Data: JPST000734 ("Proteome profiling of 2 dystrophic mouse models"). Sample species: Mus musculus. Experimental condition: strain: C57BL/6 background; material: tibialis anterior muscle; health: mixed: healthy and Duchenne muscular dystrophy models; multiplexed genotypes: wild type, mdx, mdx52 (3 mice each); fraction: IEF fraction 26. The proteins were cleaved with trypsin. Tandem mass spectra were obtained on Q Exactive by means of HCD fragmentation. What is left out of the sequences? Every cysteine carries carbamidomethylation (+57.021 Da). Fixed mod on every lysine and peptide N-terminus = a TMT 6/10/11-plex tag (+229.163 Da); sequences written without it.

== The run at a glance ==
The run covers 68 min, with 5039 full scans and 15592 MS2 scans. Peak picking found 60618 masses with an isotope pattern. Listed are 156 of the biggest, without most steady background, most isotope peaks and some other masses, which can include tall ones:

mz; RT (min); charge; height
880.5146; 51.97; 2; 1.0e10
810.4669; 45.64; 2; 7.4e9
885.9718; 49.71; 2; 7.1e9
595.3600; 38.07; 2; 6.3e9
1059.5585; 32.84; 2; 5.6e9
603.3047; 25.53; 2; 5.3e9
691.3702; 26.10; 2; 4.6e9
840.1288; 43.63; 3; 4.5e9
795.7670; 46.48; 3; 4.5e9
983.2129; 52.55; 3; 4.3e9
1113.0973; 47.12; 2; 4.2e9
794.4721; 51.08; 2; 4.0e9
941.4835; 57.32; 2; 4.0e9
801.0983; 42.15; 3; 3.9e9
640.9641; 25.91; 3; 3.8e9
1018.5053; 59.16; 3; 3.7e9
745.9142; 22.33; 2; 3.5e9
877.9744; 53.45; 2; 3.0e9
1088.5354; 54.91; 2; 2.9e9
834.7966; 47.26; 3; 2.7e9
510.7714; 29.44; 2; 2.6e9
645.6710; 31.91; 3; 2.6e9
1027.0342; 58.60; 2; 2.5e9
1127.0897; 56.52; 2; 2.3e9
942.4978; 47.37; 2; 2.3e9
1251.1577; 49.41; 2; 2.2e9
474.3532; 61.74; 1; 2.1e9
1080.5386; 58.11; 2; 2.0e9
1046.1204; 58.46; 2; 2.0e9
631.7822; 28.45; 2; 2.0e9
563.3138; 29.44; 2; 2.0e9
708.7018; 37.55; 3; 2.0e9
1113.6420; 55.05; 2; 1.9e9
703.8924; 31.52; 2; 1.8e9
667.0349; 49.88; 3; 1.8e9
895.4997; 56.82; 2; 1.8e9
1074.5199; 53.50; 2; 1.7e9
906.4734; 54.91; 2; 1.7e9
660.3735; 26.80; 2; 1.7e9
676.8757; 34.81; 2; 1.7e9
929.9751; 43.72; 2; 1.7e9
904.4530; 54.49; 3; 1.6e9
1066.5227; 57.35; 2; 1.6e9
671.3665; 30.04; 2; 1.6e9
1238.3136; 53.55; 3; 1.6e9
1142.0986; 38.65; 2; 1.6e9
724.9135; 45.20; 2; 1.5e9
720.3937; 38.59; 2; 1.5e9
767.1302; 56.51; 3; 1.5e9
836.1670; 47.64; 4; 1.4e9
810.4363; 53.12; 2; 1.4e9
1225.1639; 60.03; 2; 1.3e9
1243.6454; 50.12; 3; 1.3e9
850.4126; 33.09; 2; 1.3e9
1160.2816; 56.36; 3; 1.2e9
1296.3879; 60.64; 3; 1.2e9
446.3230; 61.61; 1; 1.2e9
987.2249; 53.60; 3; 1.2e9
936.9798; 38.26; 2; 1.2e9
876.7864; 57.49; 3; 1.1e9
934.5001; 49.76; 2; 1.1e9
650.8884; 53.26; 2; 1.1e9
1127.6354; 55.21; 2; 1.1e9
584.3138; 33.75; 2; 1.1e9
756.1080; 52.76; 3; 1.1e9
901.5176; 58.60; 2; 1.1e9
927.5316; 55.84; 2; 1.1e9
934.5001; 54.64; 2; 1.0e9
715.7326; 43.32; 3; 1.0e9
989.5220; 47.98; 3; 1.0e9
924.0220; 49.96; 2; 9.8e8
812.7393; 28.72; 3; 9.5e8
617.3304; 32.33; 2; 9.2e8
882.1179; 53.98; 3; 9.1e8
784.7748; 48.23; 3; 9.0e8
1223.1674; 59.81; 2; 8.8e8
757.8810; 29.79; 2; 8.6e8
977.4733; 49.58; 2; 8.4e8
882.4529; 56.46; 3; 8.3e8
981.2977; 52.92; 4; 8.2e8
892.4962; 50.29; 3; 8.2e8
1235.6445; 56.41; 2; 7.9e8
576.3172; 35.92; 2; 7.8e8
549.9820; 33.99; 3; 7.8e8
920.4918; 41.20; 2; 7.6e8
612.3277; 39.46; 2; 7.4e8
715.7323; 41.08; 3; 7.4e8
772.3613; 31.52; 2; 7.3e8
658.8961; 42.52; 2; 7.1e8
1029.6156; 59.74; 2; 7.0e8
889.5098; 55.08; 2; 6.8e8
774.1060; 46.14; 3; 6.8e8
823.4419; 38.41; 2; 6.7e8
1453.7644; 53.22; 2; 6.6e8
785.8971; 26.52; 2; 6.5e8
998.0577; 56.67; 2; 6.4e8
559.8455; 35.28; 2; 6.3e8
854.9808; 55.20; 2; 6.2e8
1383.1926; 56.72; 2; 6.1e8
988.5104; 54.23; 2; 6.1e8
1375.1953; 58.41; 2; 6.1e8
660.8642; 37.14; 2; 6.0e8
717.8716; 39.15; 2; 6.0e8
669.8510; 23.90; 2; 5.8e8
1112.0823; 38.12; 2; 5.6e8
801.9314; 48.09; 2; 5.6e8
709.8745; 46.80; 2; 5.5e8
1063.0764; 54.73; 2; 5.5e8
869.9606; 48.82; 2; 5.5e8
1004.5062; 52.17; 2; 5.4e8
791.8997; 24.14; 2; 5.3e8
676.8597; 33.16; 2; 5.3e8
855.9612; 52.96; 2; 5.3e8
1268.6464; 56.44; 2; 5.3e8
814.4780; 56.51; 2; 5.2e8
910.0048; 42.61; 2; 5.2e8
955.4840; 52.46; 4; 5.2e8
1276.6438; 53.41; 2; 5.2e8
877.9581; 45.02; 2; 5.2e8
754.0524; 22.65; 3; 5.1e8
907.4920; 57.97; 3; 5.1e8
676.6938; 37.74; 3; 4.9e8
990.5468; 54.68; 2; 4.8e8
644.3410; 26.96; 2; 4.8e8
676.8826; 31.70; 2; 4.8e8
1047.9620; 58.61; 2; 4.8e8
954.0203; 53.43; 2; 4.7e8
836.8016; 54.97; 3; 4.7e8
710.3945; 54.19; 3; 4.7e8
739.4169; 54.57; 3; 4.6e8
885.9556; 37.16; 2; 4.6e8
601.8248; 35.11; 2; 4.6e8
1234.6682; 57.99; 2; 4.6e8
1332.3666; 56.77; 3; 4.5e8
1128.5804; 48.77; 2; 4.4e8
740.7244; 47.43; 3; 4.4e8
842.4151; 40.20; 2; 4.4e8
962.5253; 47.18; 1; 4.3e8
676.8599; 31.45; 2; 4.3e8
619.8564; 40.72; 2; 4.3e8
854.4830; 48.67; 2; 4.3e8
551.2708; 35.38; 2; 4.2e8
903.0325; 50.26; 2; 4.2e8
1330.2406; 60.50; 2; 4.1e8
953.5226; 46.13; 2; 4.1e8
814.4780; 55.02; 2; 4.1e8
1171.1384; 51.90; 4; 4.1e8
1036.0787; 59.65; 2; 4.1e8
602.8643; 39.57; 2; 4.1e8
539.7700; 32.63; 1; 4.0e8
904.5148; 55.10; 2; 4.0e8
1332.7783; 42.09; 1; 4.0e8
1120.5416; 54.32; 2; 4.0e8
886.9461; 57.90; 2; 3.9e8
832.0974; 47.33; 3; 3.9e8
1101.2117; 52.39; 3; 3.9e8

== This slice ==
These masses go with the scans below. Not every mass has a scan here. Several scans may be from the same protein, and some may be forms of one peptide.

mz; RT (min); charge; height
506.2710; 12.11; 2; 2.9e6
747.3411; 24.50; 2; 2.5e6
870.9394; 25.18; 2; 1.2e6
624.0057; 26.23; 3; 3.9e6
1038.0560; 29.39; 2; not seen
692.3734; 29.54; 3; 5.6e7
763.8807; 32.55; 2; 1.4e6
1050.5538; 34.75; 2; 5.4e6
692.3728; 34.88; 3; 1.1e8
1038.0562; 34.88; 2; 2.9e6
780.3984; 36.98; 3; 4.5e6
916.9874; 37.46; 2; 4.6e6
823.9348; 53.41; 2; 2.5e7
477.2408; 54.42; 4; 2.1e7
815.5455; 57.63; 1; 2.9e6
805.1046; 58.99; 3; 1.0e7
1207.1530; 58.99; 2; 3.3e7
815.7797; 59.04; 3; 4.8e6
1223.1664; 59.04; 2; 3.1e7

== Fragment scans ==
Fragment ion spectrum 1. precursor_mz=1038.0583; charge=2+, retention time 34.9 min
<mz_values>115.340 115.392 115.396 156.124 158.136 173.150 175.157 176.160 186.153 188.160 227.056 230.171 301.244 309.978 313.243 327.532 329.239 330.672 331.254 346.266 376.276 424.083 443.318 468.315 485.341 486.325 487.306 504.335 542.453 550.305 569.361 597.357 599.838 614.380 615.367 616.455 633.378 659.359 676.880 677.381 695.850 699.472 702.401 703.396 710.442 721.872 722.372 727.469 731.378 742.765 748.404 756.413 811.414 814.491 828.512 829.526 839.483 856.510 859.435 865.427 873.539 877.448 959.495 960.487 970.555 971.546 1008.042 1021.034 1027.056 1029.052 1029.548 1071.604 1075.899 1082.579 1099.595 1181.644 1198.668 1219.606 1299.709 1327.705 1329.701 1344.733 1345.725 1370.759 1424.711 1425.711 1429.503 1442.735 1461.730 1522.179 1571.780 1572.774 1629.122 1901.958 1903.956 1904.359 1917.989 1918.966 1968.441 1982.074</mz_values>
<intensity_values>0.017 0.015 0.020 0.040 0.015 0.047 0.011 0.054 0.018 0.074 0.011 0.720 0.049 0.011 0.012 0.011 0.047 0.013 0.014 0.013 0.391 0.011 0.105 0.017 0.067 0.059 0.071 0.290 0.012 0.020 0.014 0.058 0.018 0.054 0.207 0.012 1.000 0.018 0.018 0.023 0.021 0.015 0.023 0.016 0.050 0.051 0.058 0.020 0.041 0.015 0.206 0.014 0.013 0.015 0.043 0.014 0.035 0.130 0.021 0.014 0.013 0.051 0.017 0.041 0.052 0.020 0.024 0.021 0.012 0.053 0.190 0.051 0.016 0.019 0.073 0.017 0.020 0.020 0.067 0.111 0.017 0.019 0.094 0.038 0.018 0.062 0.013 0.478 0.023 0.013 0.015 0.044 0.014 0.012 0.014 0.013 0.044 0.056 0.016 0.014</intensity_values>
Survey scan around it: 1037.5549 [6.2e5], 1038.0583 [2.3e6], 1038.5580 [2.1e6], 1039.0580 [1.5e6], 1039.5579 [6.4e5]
Peak assignments: 376.28 (y1 +K), 504.34 (y2 +Q), 633.38 (y3 +E), 748.40 (y4 +N[Deamidated]), 877.45 (y5 +E), 1219.61 (y8 +NEV), 1461.73 (y10 +LE), 329.24 (b1 +V), 485.34 (b2 +R), 614.38 (b3 +E), 727.47 (b4 +L), 856.51 (b5 +E), 970.56 (b6 +N), 1099.60 (b7 +E), 550.31 (b7^2+), 1198.67 (b8 +V), 599.84 (b8^2+), 1327.71 (b9 +E), 1442.74 (b10 +N[Deamidated]), 721.87 (b10^2+), 1571.78 (b11 +E), 486.33 (y2-H2O), 487.31 (y2-NH3), 615.37 (y3-H2O), 859.44 (y5-H2O), 959.50 (y6-NH3), 1572.77 (y11-H2O), 865.43 (y12-NH3^2+), 468.32 (b2-NH3), 597.36 (b3-NH3), 710.44 (b4-NH3), 839.48 (b5-NH3), 1082.58 (b7-NH3), 1181.64 (b8-NH3), 1424.71 (b10-H2O), 1425.71 (b10-NH3), 301.24 (a1), 699.47 (a4), 828.51 (a5), 1071.60 (a7), 1299.71 (a9), 1029.05 (prec-H2O^2+), 1029.55 (prec-NH3^2+), 230.17 (whole tag), 722.37 (b10^2+ 13C)
Suggested sequence: VRELENEVEN[Deamidated]EQK
Confidence in the match: 99%

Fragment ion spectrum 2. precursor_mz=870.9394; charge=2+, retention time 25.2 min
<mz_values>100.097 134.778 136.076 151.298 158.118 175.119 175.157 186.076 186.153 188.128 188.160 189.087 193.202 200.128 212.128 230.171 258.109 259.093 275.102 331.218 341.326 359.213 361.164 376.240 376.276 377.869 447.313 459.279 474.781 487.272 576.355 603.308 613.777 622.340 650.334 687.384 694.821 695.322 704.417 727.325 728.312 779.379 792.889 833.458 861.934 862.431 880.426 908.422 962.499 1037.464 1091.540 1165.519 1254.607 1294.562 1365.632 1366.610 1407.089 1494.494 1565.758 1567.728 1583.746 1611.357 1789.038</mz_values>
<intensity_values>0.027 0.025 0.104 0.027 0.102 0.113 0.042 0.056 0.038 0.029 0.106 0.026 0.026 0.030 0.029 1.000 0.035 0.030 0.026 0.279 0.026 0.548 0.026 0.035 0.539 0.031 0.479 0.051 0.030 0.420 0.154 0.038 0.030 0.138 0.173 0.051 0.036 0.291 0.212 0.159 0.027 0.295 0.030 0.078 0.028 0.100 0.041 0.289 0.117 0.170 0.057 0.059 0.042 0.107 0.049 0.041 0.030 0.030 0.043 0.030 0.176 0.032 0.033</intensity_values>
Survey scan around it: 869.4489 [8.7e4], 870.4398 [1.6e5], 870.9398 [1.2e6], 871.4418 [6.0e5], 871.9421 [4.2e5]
Peak assignments: 376.28 (y1 +K), 447.31 (y2 +A), 576.36 (y3 +E), 704.42 (y4 +Q), 833.46 (y5 +E), 962.50 (y6 +E), 1091.54 (y7 +E), 1254.61 (y8 +Y), 359.21 (b1 +E), 487.27 (b2 +Q), 650.33 (b3 +Y), 779.38 (b4 +E), 908.42 (b5 +E), 1037.46 (b6 +E), 1165.52 (b7 +Q), 1294.56 (b8 +E), 687.38 (y4-NH3), 1365.63 (y9-NH3), 331.22 (a1), 459.28 (a2), 622.34 (a3), 880.43 (a5), 861.93 (prec-H2O^2+), 862.43 (prec-NH3^2+), 258.11 (internal-EQ), 259.09 (internal-EE), 136.08 (imm(Y)), 230.17 (whole tag)
Suggested sequence: EQYEEEQEAK
Confidence in the match: 99%

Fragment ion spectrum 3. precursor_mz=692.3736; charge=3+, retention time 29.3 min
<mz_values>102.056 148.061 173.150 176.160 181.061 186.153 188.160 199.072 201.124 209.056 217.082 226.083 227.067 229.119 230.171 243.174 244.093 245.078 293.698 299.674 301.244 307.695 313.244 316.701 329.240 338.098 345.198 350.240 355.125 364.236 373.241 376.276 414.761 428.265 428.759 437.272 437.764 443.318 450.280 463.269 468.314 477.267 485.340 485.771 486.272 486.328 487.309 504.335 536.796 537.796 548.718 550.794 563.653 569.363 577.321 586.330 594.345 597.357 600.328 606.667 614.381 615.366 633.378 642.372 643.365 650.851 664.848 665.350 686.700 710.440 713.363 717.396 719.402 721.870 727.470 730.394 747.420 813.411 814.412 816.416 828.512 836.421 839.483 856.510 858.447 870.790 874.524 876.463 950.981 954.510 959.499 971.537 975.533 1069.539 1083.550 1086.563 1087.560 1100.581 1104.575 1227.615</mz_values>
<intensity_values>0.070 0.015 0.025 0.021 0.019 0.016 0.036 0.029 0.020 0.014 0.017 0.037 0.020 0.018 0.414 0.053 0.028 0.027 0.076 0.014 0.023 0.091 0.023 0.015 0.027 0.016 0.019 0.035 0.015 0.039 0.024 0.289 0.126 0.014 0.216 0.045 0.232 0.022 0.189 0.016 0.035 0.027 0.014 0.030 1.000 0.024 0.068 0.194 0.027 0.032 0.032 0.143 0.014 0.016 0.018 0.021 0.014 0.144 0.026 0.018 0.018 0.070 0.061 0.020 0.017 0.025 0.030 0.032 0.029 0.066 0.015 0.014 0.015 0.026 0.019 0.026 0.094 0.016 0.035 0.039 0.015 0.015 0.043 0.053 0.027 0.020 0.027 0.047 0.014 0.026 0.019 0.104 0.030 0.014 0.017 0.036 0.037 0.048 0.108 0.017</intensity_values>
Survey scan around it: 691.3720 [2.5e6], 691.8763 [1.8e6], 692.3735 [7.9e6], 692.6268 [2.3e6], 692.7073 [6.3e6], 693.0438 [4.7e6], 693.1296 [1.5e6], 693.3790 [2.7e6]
The same neutral mass as scan 1, at another charge, but 6 min earlier. A modification may sit on another residue here, which would move the fragments between the two sites. Recurring here: that scan's b2, b3, b4, b5, b10^2+, y1, y2 and y3.
Peak assignments: 376.28 (y1 +K), 504.34 (y2 +Q), 633.38 (y3 +E), 747.42 (y4 +N), 876.46 (y5 +E), 975.53 (y6 +V), 1104.58 (y7 +E), 329.24 (b1 +V), 485.34 (b2 +R), 243.17 (b2^2+), 614.38 (b3 +E), 307.70 (b3^2+), 727.47 (b4 +L), 364.24 (b4^2+), 856.51 (b5 +E), 428.76 (b5^2+), 971.54 (b6 +N[Deamidated]), 486.27 (b6^2+), 1100.58 (b7 +E), 550.79 (b7^2+), 600.33 (b8^2+ +V), 664.85 (b9^2+ +E), 721.87 (b10^2+ +N), 486.33 (y2-H2O), 487.31 (y2-NH3), 615.37 (y3-H2O), 730.39 (y4-NH3), 858.45 (y5-H2O), 1086.56 (y7-H2O), 468.31 (b2-NH3), 597.36 (b3-NH3), 710.44 (b4-NH3), 839.48 (b5-NH3), 954.51 (b6-NH3), 477.27 (b6-H2O^2+), 1083.55 (b7-NH3), 713.36 (b10-NH3^2+), 301.24 (a1), 828.51 (a5), 686.70 (prec-NH3^3+), 201.12 (internal-EV-CO), 217.08 (internal-EN[Deamidated]-CO), 226.08 (internal-EN-H2O), 227.07 (internal-EN[Deamidated]-H2O), 229.12 (internal-EV), 244.09 (internal-EN), 245.08 (internal-EN[Deamidated]), 102.06 (imm(E)), 230.17 (whole tag), 665.35 (b9^2+ 13C), 1087.56 (y7-H2O 13C)
Suggested sequence: VRELEN[Deamidated]EVENEQK
Confidence in the match: 99%

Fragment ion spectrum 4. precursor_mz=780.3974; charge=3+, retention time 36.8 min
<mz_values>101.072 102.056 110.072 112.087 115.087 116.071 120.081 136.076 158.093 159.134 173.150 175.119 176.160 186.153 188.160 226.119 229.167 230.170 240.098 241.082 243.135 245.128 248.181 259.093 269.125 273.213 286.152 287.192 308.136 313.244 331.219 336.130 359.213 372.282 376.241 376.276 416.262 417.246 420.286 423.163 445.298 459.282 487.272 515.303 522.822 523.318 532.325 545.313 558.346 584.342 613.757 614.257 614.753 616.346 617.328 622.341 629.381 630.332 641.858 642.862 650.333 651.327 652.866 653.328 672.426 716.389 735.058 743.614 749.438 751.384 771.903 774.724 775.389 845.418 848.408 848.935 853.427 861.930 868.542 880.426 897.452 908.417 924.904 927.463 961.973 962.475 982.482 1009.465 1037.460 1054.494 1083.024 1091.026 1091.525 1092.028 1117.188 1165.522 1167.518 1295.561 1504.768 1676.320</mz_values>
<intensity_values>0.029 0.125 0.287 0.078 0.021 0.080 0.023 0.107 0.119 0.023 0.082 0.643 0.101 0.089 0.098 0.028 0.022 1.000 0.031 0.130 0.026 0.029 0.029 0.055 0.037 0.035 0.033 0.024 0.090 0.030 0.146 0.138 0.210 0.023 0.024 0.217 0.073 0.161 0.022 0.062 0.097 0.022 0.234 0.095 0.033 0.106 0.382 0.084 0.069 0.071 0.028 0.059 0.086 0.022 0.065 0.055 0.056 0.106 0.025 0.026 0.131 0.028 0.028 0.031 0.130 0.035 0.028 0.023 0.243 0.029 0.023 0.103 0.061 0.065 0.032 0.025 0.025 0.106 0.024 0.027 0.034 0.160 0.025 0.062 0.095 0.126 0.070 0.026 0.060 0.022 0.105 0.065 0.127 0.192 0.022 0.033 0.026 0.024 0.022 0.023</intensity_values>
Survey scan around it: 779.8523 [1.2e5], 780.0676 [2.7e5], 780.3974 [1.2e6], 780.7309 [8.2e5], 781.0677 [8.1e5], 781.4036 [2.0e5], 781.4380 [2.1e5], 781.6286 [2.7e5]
Compared with scan 2, this peptide measures about 598.31 Da heavier. The peaks in common include that scan's b1, b2, b3, b5, b6 and b7.
Peak assignments: 175.12 (y1 +R), 417.25 (y3 +LQ[Deamidated]), 617.33 (y5 +AE), 523.32 (y7^2+ +AK), 716.39 (y10^2+ +EQE), 845.42 (y12^2+ +EE), 359.21 (b1 +E), 487.27 (b2 +Q), 650.33 (b3 +Y), 908.42 (b5 +EE), 1037.46 (b6 +E), 1165.52 (b7 +Q), 861.93 (b10^2+ +EAK), 897.45 (b11^2+ +A), 961.97 (b12^2+ +E), 1083.02 (b14^2+ +LQ[Deamidated]), 158.09 (y1-NH3), 286.15 (y2-H2O), 642.86 (y9-H2O^2+), 771.90 (y11-H2O^2+), 982.48 (y14-NH3^2+), 853.43 (b10-NH3^2+), 331.22 (a1), 459.28 (a2), 622.34 (a3), 880.43 (a5), 1009.47 (a6), 774.72 (prec-NH3^3+), 558.35 (internal-EAK), 629.38 (internal-EAKA), 101.07 (imm(Q)), 102.06 (imm(E)), 112.09 (imm(R-NH3)), 136.08 (imm(Y)), 230.17 (whole tag), 962.48 (b12^2+ 13C)
Suggested sequence: EQYEEEQEAKAELQ[Deamidated]R
Confidence in the match: 90%

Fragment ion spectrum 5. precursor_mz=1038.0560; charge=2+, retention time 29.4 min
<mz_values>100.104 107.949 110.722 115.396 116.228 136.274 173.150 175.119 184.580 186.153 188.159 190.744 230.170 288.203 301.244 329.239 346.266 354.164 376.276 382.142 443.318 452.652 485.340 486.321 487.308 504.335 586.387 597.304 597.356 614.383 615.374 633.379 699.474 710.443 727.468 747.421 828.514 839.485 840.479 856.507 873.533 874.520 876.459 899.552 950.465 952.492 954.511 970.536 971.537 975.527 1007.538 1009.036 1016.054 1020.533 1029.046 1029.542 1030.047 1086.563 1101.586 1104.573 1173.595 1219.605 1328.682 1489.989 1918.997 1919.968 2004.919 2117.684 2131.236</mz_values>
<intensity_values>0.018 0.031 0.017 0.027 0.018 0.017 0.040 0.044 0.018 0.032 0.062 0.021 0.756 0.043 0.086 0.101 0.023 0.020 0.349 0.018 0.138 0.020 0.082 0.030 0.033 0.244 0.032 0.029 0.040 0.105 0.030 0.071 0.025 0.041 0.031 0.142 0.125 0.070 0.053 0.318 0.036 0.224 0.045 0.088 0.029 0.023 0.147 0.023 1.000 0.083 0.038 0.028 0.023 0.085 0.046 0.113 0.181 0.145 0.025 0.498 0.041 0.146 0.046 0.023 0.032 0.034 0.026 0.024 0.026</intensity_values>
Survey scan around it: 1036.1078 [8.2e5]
The same neutral mass as scan 3, at another charge and at about the same time. Shared peaks include scan 3's b6, y1, y2, y3, y4, y5, y6 and y7.
Peak assignments: 376.28 (y1 +K), 504.34 (y2 +Q), 633.38 (y3 +E), 747.42 (y4 +N), 876.46 (y5 +E), 975.53 (y6 +V), 1104.57 (y7 +E), 1219.61 (y8 +N[Deamidated]), 329.24 (b1 +V), 485.34 (b2 +R), 614.38 (b3 +E), 727.47 (b4 +L), 856.51 (b5 +E), 971.54 (b6 +N[Deamidated]), 1328.68 (b9 +EVE), 486.32 (y2-H2O), 487.31 (y2-NH3), 1086.56 (y7-H2O), 597.36 (b3-NH3), 710.44 (b4-NH3), 839.49 (b5-NH3), 954.51 (b6-NH3), 301.24 (a1), 586.39 (a3), 699.47 (a4), 828.51 (a5), 1029.05 (prec-H2O^2+), 1029.54 (prec-NH3^2+), 230.17 (whole tag), 1030.05 (prec-NH3^2+ 13C)
Suggested sequence: VRELEN[Deamidated]EVENEQK
Confidence in the match: 99%

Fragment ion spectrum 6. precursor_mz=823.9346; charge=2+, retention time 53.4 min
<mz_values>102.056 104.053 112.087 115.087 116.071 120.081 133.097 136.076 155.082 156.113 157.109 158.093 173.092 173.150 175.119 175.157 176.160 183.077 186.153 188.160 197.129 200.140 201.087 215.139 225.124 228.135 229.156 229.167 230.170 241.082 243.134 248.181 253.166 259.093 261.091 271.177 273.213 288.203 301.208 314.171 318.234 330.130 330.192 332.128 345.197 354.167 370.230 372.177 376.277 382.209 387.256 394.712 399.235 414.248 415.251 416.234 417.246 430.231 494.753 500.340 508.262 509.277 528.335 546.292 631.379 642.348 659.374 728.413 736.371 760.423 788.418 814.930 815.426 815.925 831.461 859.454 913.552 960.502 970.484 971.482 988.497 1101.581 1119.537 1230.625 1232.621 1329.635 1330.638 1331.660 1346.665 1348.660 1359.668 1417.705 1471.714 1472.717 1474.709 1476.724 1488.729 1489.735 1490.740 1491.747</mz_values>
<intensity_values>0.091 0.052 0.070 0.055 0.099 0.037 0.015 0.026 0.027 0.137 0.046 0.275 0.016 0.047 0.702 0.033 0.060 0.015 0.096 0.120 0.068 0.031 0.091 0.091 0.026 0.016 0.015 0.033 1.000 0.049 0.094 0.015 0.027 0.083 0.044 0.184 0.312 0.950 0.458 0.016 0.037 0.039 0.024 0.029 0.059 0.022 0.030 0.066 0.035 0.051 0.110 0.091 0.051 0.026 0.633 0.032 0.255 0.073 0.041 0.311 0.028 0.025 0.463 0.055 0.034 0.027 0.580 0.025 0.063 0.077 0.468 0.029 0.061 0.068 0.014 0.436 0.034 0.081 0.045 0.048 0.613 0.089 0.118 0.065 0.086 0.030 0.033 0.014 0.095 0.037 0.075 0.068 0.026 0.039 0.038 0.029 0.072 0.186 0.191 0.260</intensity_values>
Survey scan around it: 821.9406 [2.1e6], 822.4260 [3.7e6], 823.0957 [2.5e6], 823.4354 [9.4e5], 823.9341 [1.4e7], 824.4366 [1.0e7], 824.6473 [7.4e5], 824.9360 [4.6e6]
Peak assignments: 175.12 (y1 +R), 288.20 (y2 +L), 417.25 (y3 +E), 546.29 (y4 +E), 394.71 (y6^2+ +EI), 430.23 (y7^2+ +A), 494.75 (y8^2+ +Q[Deamidated]), 1119.54 (y9 +M), 1232.62 (y10 +L), 1346.67 (y11 +N), 301.21 (b1 +A), 415.25 (b2 +N), 528.34 (b3 +L), 659.37 (b4 +M), 788.42 (b5 +Q[Deamidated]), 859.45 (b6 +A), 988.50 (b7 +E), 1101.58 (b8 +I), 1230.63 (b9 +E), 1359.67 (b10 +E), 157.11 (y1-H2O), 158.09 (y1-NH3), 271.18 (y2-NH3), 399.24 (y3-H2O), 1329.64 (y11-NH3), 642.35 (b4-NH3), 970.48 (b7-H2O), 273.21 (a1), 387.26 (a2), 500.34 (a3), 631.38 (a4), 760.42 (a5), 831.46 (a6), 960.50 (a7), 814.93 (prec-H2O^2+), 815.43 (prec-NH3^2+), 173.09 (internal-Q[Deamidated]A-CO), 200.14 (internal-NL-CO), 201.09 (internal-Q[Deamidated]A), 215.14 (internal-EI-CO), 225.12 (internal-EI-H2O), 228.14 (internal-NL), 241.08 (internal-EE-H2O), 243.13 (internal-EI), 259.09 (internal-EE), 261.09 (internal-MQ[Deamidated]), 314.17 (internal-AEI), 330.13 (internal-Q[Deamidated]AE), 332.13 (internal-MQ[Deamidated]A), 354.17 (internal-EIE-H2O), 372.18 (internal-EIE), 102.06 (imm(E)), 104.05 (imm(M)), 112.09 (imm(R-NH3)), 230.17 (whole tag), 815.93 (prec-NH3^2+ 13C), 971.48 (b7-H2O 13C), 1330.64 (y11-NH3 13C)
Suggested sequence: ANLMQ[Deamidated]AEIEELR
Confidence in the match: 90%

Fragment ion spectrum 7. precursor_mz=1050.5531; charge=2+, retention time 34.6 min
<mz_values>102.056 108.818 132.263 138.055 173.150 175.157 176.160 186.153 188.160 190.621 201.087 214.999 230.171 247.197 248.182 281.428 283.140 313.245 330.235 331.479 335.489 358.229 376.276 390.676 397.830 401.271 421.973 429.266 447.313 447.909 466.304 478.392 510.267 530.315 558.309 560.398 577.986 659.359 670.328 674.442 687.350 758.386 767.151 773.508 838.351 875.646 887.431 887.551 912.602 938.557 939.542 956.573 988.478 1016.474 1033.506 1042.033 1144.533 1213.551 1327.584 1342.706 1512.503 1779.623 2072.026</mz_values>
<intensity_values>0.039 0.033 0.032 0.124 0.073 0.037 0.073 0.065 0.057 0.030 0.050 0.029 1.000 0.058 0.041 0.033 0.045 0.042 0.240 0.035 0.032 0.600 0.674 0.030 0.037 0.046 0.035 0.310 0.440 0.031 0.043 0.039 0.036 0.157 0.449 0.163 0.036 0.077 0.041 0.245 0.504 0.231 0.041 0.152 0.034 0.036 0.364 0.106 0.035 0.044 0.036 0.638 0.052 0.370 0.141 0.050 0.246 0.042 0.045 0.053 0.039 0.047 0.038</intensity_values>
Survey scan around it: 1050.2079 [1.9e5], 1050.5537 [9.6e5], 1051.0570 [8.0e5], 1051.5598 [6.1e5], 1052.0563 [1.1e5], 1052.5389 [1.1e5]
Peak assignments: 376.28 (y1 +K), 447.31 (y2 +A), 560.40 (y3 +L), 674.44 (y4 +N), 773.51 (y5 +V), 887.55 (y6 +N), 956.57 (y7 +S[Dehydrated]), 1342.71 (y10 +EEQ), 358.23 (b1 +Q), 429.27 (b2 +A), 558.31 (b3 +E), 687.35 (b4 +E), 758.39 (b5 +A), 887.43 (b6 +E), 1016.47 (b7 +E), 1144.53 (b8 +Q), 1213.55 (b9 +S[Dehydrated]), 938.56 (y7-H2O), 939.54 (y7-NH3), 670.33 (b4-NH3), 330.24 (a1), 401.27 (a2), 530.32 (a3), 659.36 (a4), 988.48 (a7), 1042.03 (prec-NH3^2+), 201.09 (internal-AE), 283.14 (internal-S[Dehydrated]NV), 102.06 (imm(E)), 230.17 (whole tag)
Suggested sequence: QAEEAEEQS[Dehydrated]NVNLAK
Confidence in the match: 90%

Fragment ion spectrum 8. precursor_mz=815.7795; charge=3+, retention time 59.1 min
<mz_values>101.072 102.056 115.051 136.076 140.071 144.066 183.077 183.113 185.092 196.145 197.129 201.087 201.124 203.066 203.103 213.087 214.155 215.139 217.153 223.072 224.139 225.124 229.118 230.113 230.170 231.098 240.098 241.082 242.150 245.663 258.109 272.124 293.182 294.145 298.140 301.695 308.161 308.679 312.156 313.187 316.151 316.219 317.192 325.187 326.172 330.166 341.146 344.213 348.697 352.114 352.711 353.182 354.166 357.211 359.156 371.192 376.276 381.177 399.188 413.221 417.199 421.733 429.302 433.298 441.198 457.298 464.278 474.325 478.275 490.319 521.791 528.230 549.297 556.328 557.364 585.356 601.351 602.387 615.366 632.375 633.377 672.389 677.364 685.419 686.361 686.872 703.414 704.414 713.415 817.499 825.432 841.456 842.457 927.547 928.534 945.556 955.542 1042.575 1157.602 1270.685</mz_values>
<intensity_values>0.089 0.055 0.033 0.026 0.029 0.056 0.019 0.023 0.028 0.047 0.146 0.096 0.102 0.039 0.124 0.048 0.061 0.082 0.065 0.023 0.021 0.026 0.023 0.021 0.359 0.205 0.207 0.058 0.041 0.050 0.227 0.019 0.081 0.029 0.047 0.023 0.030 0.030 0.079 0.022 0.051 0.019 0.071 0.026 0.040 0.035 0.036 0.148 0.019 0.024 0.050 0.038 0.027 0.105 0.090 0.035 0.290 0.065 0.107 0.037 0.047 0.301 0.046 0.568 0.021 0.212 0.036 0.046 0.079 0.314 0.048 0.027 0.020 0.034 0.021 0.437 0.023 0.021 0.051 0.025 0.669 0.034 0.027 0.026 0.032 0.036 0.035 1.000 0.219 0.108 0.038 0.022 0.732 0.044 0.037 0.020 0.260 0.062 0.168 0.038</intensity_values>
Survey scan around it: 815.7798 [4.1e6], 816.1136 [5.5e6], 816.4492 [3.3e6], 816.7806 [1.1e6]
Peak assignments: 376.28 (y1 +K), 433.30 (y2 +G), 217.15 (y2^2+), 490.32 (y3 +G), 245.66 (y3^2+), 633.38 (y4 +E[Methyl]), 317.19 (y4^2+), 704.41 (y5 +A), 352.71 (y5^2+), 817.50 (y6 +I), 945.56 (y7 +Q), 344.21 (b1 +N), 457.30 (b2 +L), 585.36 (b3 +Q), 713.42 (b4 +Q), 842.46 (b5 +E), 955.54 (b6 +I), 1042.58 (b7 +S), 1157.60 (b8 +D), 1270.69 (b9 +L), 615.37 (y4-H2O), 308.68 (y4-NH3^2+), 927.55 (y7-H2O), 928.53 (y7-NH3), 464.28 (y7-H2O^2+), 825.43 (b5-NH3), 316.22 (a1), 429.30 (a2), 557.36 (a3), 685.42 (a4), 115.05 (internal-GG), 183.08 (internal-E[Methyl]G-H2O), 183.11 (internal-IS-H2O), 197.13 (internal-LT-H2O), 201.09 (internal-E[Methyl]G), 201.12 (internal-IS), 203.07 (internal-SD), 203.10 (internal-TE-CO), 213.09 (internal-TE-H2O), 214.16 (internal-LQ-CO), 215.14 (internal-LT), 229.12 (internal-DL), 230.11 (internal-QE-CO), 231.10 (internal-TE), 240.10 (internal-QE-H2O), 242.15 (internal-LQ), 258.11 (internal-QE), 272.12 (internal-AE[Methyl]G), 298.14 (internal-ISD-H2O), 312.16 (internal-EIS-H2O), 313.19 (internal-QIA), 316.15 (internal-ISD), 330.17 (internal-EIS), 341.15 (internal-TEQ-H2O), 353.18 (internal-QEI-H2O), 359.16 (internal-TEQ), 371.19 (internal-QEI), 417.20 (internal-SDLT), 101.07 (imm(Q)), 102.06 (imm(E)), 230.17 (whole tag)
Suggested sequence: NLQQEISDLTEQIAE[Methyl]GGK
Confidence in the match: 90%

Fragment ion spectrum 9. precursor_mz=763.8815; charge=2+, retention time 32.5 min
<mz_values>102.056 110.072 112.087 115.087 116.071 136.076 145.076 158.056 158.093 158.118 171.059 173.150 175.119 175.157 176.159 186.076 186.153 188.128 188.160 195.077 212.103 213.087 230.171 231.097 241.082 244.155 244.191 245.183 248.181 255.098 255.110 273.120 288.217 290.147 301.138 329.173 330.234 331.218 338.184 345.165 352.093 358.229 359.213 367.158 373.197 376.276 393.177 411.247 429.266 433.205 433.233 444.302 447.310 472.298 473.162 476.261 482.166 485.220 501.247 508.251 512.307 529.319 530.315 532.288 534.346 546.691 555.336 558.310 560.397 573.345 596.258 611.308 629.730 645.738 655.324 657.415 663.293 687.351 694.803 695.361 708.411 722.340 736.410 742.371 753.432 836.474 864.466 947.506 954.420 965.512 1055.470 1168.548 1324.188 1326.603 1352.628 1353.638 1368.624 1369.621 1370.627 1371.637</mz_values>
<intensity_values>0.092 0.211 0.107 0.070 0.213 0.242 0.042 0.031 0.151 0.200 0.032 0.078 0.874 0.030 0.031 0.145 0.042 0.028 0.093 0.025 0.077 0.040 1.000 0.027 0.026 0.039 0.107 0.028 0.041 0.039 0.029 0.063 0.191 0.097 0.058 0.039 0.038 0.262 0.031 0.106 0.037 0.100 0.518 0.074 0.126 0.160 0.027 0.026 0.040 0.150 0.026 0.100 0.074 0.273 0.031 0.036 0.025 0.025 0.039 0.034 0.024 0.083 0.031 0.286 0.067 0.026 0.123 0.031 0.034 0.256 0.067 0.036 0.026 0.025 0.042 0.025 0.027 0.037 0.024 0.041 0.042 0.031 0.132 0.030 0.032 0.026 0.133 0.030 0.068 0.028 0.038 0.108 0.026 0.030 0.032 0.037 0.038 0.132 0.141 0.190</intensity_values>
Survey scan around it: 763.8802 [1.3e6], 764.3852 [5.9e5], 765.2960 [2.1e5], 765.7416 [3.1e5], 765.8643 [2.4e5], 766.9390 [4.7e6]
Peak assignments: 175.12 (y1 +R), 290.15 (y2 +D), 433.21 (y3 +E[Methyl]), 663.29 (y5 +TE), 954.42 (y7 +YQ), 1055.47 (y8 +T), 1168.55 (y9 +L), 359.21 (b1 +E), 472.30 (b2 +L), 573.35 (b3 +T), 736.41 (b4 +Y), 864.47 (b5 +Q), 965.51 (b6 +T), 158.09 (y1-NH3), 273.12 (y2-NH3), 555.34 (b3-H2O), 947.51 (b6-H2O), 331.22 (a1), 444.30 (a2), 708.41 (a4), 836.47 (a5), 393.18 (internal-TYQ), 102.06 (imm(E)), 112.09 (imm(R-NH3)), 136.08 (imm(Y)), 230.17 (whole tag)
Suggested sequence: ELTYQTEE[Methyl]DR
Confidence in the match: 85%
Competing matches: something unlisted, probability 15%

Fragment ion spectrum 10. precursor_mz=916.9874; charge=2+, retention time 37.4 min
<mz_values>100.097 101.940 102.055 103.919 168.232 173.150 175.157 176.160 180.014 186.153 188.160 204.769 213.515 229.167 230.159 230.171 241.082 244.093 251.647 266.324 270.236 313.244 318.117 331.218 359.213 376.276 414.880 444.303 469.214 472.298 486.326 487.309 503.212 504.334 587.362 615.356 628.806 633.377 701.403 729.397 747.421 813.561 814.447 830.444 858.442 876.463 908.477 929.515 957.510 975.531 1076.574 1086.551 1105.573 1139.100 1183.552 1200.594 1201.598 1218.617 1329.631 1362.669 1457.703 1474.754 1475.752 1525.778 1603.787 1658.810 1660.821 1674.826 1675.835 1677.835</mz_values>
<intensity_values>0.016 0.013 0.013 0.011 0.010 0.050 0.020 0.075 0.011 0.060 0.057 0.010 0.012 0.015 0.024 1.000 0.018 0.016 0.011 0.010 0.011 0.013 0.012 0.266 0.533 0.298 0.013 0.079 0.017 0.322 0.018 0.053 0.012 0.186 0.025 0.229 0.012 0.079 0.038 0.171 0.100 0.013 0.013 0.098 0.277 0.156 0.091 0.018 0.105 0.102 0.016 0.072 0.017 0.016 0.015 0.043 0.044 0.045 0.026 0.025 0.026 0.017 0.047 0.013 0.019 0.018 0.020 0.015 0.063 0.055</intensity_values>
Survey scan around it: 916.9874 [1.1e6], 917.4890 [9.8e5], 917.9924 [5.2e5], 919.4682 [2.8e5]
Compared with scan 5, the neutral mass is about 242.14 Da lighter. The peaks in common include that scan's y1, y2, y3, y4, y5 and y6. Moved by the same mass: that scan's b6 to 729.40 (b4 here), b9 to 1086.55 (b7 here).
Peak assignments: 376.28 (y1 +K), 504.33 (y2 +Q), 633.38 (y3 +E), 747.42 (y4 +N), 876.46 (y5 +E), 975.53 (y6 +V), 1218.62 (y8 +NE), 1474.75 (y10 +LE[Methyl]), 359.21 (b1 +E), 472.30 (b2 +L), 615.36 (b3 +E[Methyl]), 729.40 (b4 +N), 858.44 (b5 +E), 957.51 (b6 +V), 1086.55 (b7 +E), 1200.59 (b8 +N), 1329.63 (b9 +E), 1457.70 (b10 +Q), 486.33 (y2-H2O), 487.31 (y2-NH3), 1201.60 (y8-NH3), 331.22 (a1), 444.30 (a2), 587.36 (a3), 701.40 (a4), 830.44 (a5), 929.52 (a6), 908.48 (prec-NH3^2+), 244.09 (internal-NE), 102.06 (imm(E)), 230.17 (whole tag)
Suggested sequence: ELE[Methyl]NEVENEQK
Confidence in the match: 90%

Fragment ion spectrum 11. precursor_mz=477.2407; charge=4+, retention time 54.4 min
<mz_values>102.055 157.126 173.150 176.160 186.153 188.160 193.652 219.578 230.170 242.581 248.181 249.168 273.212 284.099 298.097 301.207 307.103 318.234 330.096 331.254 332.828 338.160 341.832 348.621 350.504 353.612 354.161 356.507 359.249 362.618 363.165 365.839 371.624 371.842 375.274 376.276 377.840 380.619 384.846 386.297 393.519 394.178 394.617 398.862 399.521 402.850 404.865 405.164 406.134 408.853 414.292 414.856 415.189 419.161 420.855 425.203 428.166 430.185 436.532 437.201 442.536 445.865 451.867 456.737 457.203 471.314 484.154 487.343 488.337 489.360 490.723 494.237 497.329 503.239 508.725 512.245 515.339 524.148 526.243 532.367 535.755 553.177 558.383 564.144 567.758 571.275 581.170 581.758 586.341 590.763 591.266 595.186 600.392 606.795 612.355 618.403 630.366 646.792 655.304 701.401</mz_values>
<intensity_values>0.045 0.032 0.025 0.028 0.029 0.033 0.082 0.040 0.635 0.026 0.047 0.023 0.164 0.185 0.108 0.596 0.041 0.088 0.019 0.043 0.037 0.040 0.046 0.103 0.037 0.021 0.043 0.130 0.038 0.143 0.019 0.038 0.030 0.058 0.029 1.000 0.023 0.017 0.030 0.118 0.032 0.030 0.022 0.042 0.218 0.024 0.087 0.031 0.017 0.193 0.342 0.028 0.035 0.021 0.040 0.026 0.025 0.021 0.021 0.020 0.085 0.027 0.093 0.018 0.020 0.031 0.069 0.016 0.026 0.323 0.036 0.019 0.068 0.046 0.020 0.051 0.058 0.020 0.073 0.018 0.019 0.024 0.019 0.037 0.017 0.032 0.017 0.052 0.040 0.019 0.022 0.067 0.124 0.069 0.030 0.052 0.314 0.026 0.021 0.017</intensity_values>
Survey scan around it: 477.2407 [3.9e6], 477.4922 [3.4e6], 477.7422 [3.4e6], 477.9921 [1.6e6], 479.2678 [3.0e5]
Peak assignments: 376.28 (y1 +K), 489.36 (y2 +L), 618.40 (y3 +E), 494.24 (y6^2+ +MAE[Cation:Ca]), 567.76 (y7^2+ +M[Oxidation]), 301.21 (b1 +A), 414.29 (b2 +I), 515.34 (b3 +T), 630.37 (b4 +D), 701.40 (b5 +A), 359.25 (y1-NH3), 600.39 (y3-H2O), 535.76 (y7-CH4SO^2+), 497.33 (b3-H2O), 612.36 (b4-H2O), 273.21 (a1), 386.30 (a2), 487.34 (a3), 102.06 (imm(E)), 230.17 (whole tag)
Suggested sequence: AITDAAM[Oxidation]MAEELK plus a calcium ion in place of two protons (+37.947 Da), site not determined
Confidence in the match: 60%
Competing matches: AITDAAMM[Oxidation]AEELK + a calcium ion in place of two protons (+37.947 Da) (site open), probability 30%
The fragments leave the site open.

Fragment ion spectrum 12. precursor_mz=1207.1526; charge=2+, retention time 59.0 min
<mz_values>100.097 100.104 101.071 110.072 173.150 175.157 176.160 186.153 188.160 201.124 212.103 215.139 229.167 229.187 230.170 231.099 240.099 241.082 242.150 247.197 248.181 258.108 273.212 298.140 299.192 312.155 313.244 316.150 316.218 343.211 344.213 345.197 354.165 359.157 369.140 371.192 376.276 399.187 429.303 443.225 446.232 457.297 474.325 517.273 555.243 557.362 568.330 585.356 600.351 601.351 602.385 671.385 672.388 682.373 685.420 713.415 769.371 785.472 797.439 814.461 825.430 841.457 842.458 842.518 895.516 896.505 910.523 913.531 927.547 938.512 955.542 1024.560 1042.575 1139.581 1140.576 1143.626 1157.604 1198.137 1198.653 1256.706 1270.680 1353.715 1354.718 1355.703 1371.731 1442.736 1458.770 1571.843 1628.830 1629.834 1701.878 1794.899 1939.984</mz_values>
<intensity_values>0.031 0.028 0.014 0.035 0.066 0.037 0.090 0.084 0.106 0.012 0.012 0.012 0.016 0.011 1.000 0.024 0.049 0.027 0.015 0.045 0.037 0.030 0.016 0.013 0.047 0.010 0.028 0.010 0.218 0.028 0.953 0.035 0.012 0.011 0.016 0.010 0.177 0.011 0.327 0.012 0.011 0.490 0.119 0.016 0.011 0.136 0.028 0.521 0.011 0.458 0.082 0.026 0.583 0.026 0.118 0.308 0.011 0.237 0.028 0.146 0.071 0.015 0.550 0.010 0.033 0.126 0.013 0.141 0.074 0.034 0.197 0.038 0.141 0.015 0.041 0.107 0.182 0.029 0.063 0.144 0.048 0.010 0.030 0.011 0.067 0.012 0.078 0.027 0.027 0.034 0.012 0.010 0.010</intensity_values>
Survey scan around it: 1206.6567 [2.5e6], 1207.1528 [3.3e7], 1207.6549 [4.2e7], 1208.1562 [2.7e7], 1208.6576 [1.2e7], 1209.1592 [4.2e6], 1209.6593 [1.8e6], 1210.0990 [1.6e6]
Against scan 8, the neutral mass is about 32.03 Da lighter. Shared peaks include scan 8's b3, b4, b5, b6, b7, b8, b9 and y1. Moved by the same mass: that scan's y4 to 601.35, y5 to 672.39, y6 to 785.47, y7 to 913.53.
Peak assignments: 376.28 (y1 +K), 601.35 (y4 +E[Dehydrated]GG), 672.39 (y5 +A), 785.47 (y6 +I), 913.53 (y7 +Q), 1143.63 (y9 +TE), 1256.71 (y10 +L), 1458.77 (y12 +SD), 1571.84 (y13 +I), 344.21 (b1 +N), 457.30 (b2 +L), 585.36 (b3 +Q), 713.42 (b4 +Q), 842.46 (b5 +E), 955.54 (b6 +I), 1042.58 (b7 +S), 1157.60 (b8 +D), 1270.68 (b9 +L), 1371.73 (b10 +T), 1628.83 (b12 +EQ), 895.52 (y7-H2O), 896.51 (y7-NH3), 1939.98 (y16-NH3), 568.33 (b3-NH3), 825.43 (b5-NH3), 938.51 (b6-NH3), 1024.56 (b7-H2O), 1139.58 (b8-H2O), 1140.58 (b8-NH3), 1353.72 (b10-H2O), 1354.72 (b10-NH3), 316.22 (a1), 429.30 (a2), 557.36 (a3), 685.42 (a4), 814.46 (a5), 927.55 (a6), 1198.14 (prec-H2O^2+), 201.12 (internal-IS), 215.14 (internal-LT), 231.10 (internal-TE), 240.10 (internal-AE[Dehydrated]G), 242.15 (internal-LQ), 258.11 (internal-QE), 298.14 (internal-ISD-H2O), 316.15 (internal-ISD), 359.16 (internal-TEQ), 371.19 (internal-QEI), 101.07 (imm(Q)), 230.17 (whole tag), 1629.83 (b12 13C)
Suggested sequence: NLQQEISDLTEQIAE[Dehydrated]GGK
Confidence in the match: 85%
Competing matches: something unlisted, probability 15%

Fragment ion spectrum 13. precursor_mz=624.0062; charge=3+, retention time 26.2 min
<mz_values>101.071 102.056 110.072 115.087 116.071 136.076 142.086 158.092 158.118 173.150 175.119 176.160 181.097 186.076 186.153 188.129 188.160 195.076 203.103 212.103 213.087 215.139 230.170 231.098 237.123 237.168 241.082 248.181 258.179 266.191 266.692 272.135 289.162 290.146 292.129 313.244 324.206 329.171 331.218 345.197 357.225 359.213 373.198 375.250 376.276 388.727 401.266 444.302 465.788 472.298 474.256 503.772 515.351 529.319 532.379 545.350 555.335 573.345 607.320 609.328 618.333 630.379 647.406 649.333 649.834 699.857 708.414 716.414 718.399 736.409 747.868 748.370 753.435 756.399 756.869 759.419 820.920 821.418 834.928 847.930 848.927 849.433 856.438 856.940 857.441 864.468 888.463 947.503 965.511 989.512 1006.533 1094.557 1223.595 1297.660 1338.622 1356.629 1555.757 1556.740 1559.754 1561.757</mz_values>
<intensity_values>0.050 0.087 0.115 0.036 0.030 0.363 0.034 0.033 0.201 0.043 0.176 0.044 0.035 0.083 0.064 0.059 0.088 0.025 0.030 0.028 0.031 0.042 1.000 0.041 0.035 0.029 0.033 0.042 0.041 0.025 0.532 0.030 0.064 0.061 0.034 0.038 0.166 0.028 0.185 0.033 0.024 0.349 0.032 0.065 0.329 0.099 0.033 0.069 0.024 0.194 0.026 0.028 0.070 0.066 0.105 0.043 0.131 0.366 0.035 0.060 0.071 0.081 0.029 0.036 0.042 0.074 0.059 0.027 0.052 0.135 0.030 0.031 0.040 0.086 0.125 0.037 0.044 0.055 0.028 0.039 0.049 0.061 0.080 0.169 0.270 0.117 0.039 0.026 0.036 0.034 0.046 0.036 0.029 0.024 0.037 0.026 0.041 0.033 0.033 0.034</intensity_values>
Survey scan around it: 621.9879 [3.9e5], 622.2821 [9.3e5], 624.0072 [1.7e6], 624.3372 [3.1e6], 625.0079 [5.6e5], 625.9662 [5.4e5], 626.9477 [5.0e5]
Against scan 9, this peptide measures about 343.25 Da heavier. Recurring here: that scan's b1, b2, b3, b4, b5 and b6. Shifted by that mass: that scan's y5 to 1006.53 (y6 here), y7 to 1297.66 (y8 here).
Peak assignments: 376.28 (y1 +K), 532.38 (y2 +R), 266.69 (y2^2+), 647.41 (y3 +D), 324.21 (y3^2+), 388.73 (y4^2+ +E), 1006.53 (y6 +TE), 503.77 (y6^2+), 1297.66 (y8 +YQ), 649.33 (y8^2+), 699.86 (y9^2+ +T), 756.40 (y10^2+ +L), 359.21 (b1 +E), 472.30 (b2 +L), 573.35 (b3 +T), 736.41 (b4 +Y), 864.47 (b5 +Q), 965.51 (b6 +T), 1094.56 (b7 +E), 1223.60 (b8 +E), 1338.62 (b9 +D), 747.87 (b10^2+ +R), 515.35 (y2-NH3), 258.18 (y2-NH3^2+), 630.38 (y3-NH3), 759.42 (y4-NH3), 888.46 (y5-NH3), 989.51 (y6-NH3), 555.34 (b3-H2O), 718.40 (b4-H2O), 947.50 (b6-H2O), 331.22 (a1), 444.30 (a2), 545.35 (a3), 708.41 (a4), 618.33 (prec-NH3^3+), 203.10 (internal-TE-CO), 213.09 (internal-TE-H2O), 215.14 (internal-LT), 231.10 (internal-TE), 272.14 (internal-DR), 292.13 (internal-YQ), 101.07 (imm(Q)), 102.06 (imm(E)), 136.08 (imm(Y)), 230.17 (whole tag), 649.83 (y8^2+ 13C), 748.37 (b10^2+ 13C)
Suggested sequence: ELTYQTEEDRK
Confidence in the match: 99%

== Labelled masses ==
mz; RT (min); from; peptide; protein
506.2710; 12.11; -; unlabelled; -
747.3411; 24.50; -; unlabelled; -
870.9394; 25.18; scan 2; EQYEEEQEAK; Myh4 (or a close relative)
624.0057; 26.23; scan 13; ELTYQTEEDRK; Myh4 (or a close relative)
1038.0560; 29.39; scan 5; VRELEN[Deamidated]EVENEQK; Myh4
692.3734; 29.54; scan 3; VRELEN[Deamidated]EVENEQK; Myh4
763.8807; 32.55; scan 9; ELTYQTEE[Methyl]DR; Myh4 (or a close relative)
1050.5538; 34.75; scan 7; QAEEAEEQS[Dehydrated]NVNLAK; Myh4 (or a close relative)
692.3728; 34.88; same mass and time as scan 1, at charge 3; VRELENEVEN[Deamidated]EQK; Myh4
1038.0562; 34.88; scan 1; VRELENEVEN[Deamidated]EQK; Myh4
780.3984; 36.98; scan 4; EQYEEEQEAKAELQ[Deamidated]R; Myh4 (or a close relative)
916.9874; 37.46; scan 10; ELE[Methyl]NEVENEQK; Myh4
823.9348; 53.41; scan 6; ANLMQ[Deamidated]AEIEELR; Myh4
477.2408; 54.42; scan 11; AITDAAM[Oxidation]MAEELK, carrying a calcium ion in place of two protons (+37.947 Da) at an undetermined site (site uncertain); Myh4 (or a close relative)
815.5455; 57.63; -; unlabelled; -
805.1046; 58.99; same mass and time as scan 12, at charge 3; NLQQEISDLTEQIAE[Dehydrated]GGK; Myh4 (or a close relative)
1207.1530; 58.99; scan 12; NLQQEISDLTEQIAE[Dehydrated]GGK; Myh4 (or a close relative)
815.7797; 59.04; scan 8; NLQQEISDLTEQIAE[Methyl]GGK; Myh4 (or a close relative)
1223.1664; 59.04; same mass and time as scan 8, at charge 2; NLQQEISDLTEQIAE[Methyl]GGK; Myh4 (or a close relative)

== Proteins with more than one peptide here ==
- Scans 1, 2, 3, 4, 5, 6, 7, 8, 9, 10, 11, 12 and 13: 10 peptides of Myosin-4 (Myh4, Q5SX39). These scans cover residues 1349-1363, 1508-1525, 1682-1693, 1762-1774, 1823-1835, 1853-1863 and 1885-1899 of its 1939 residues. 7 of the peptides could also come from a close relative.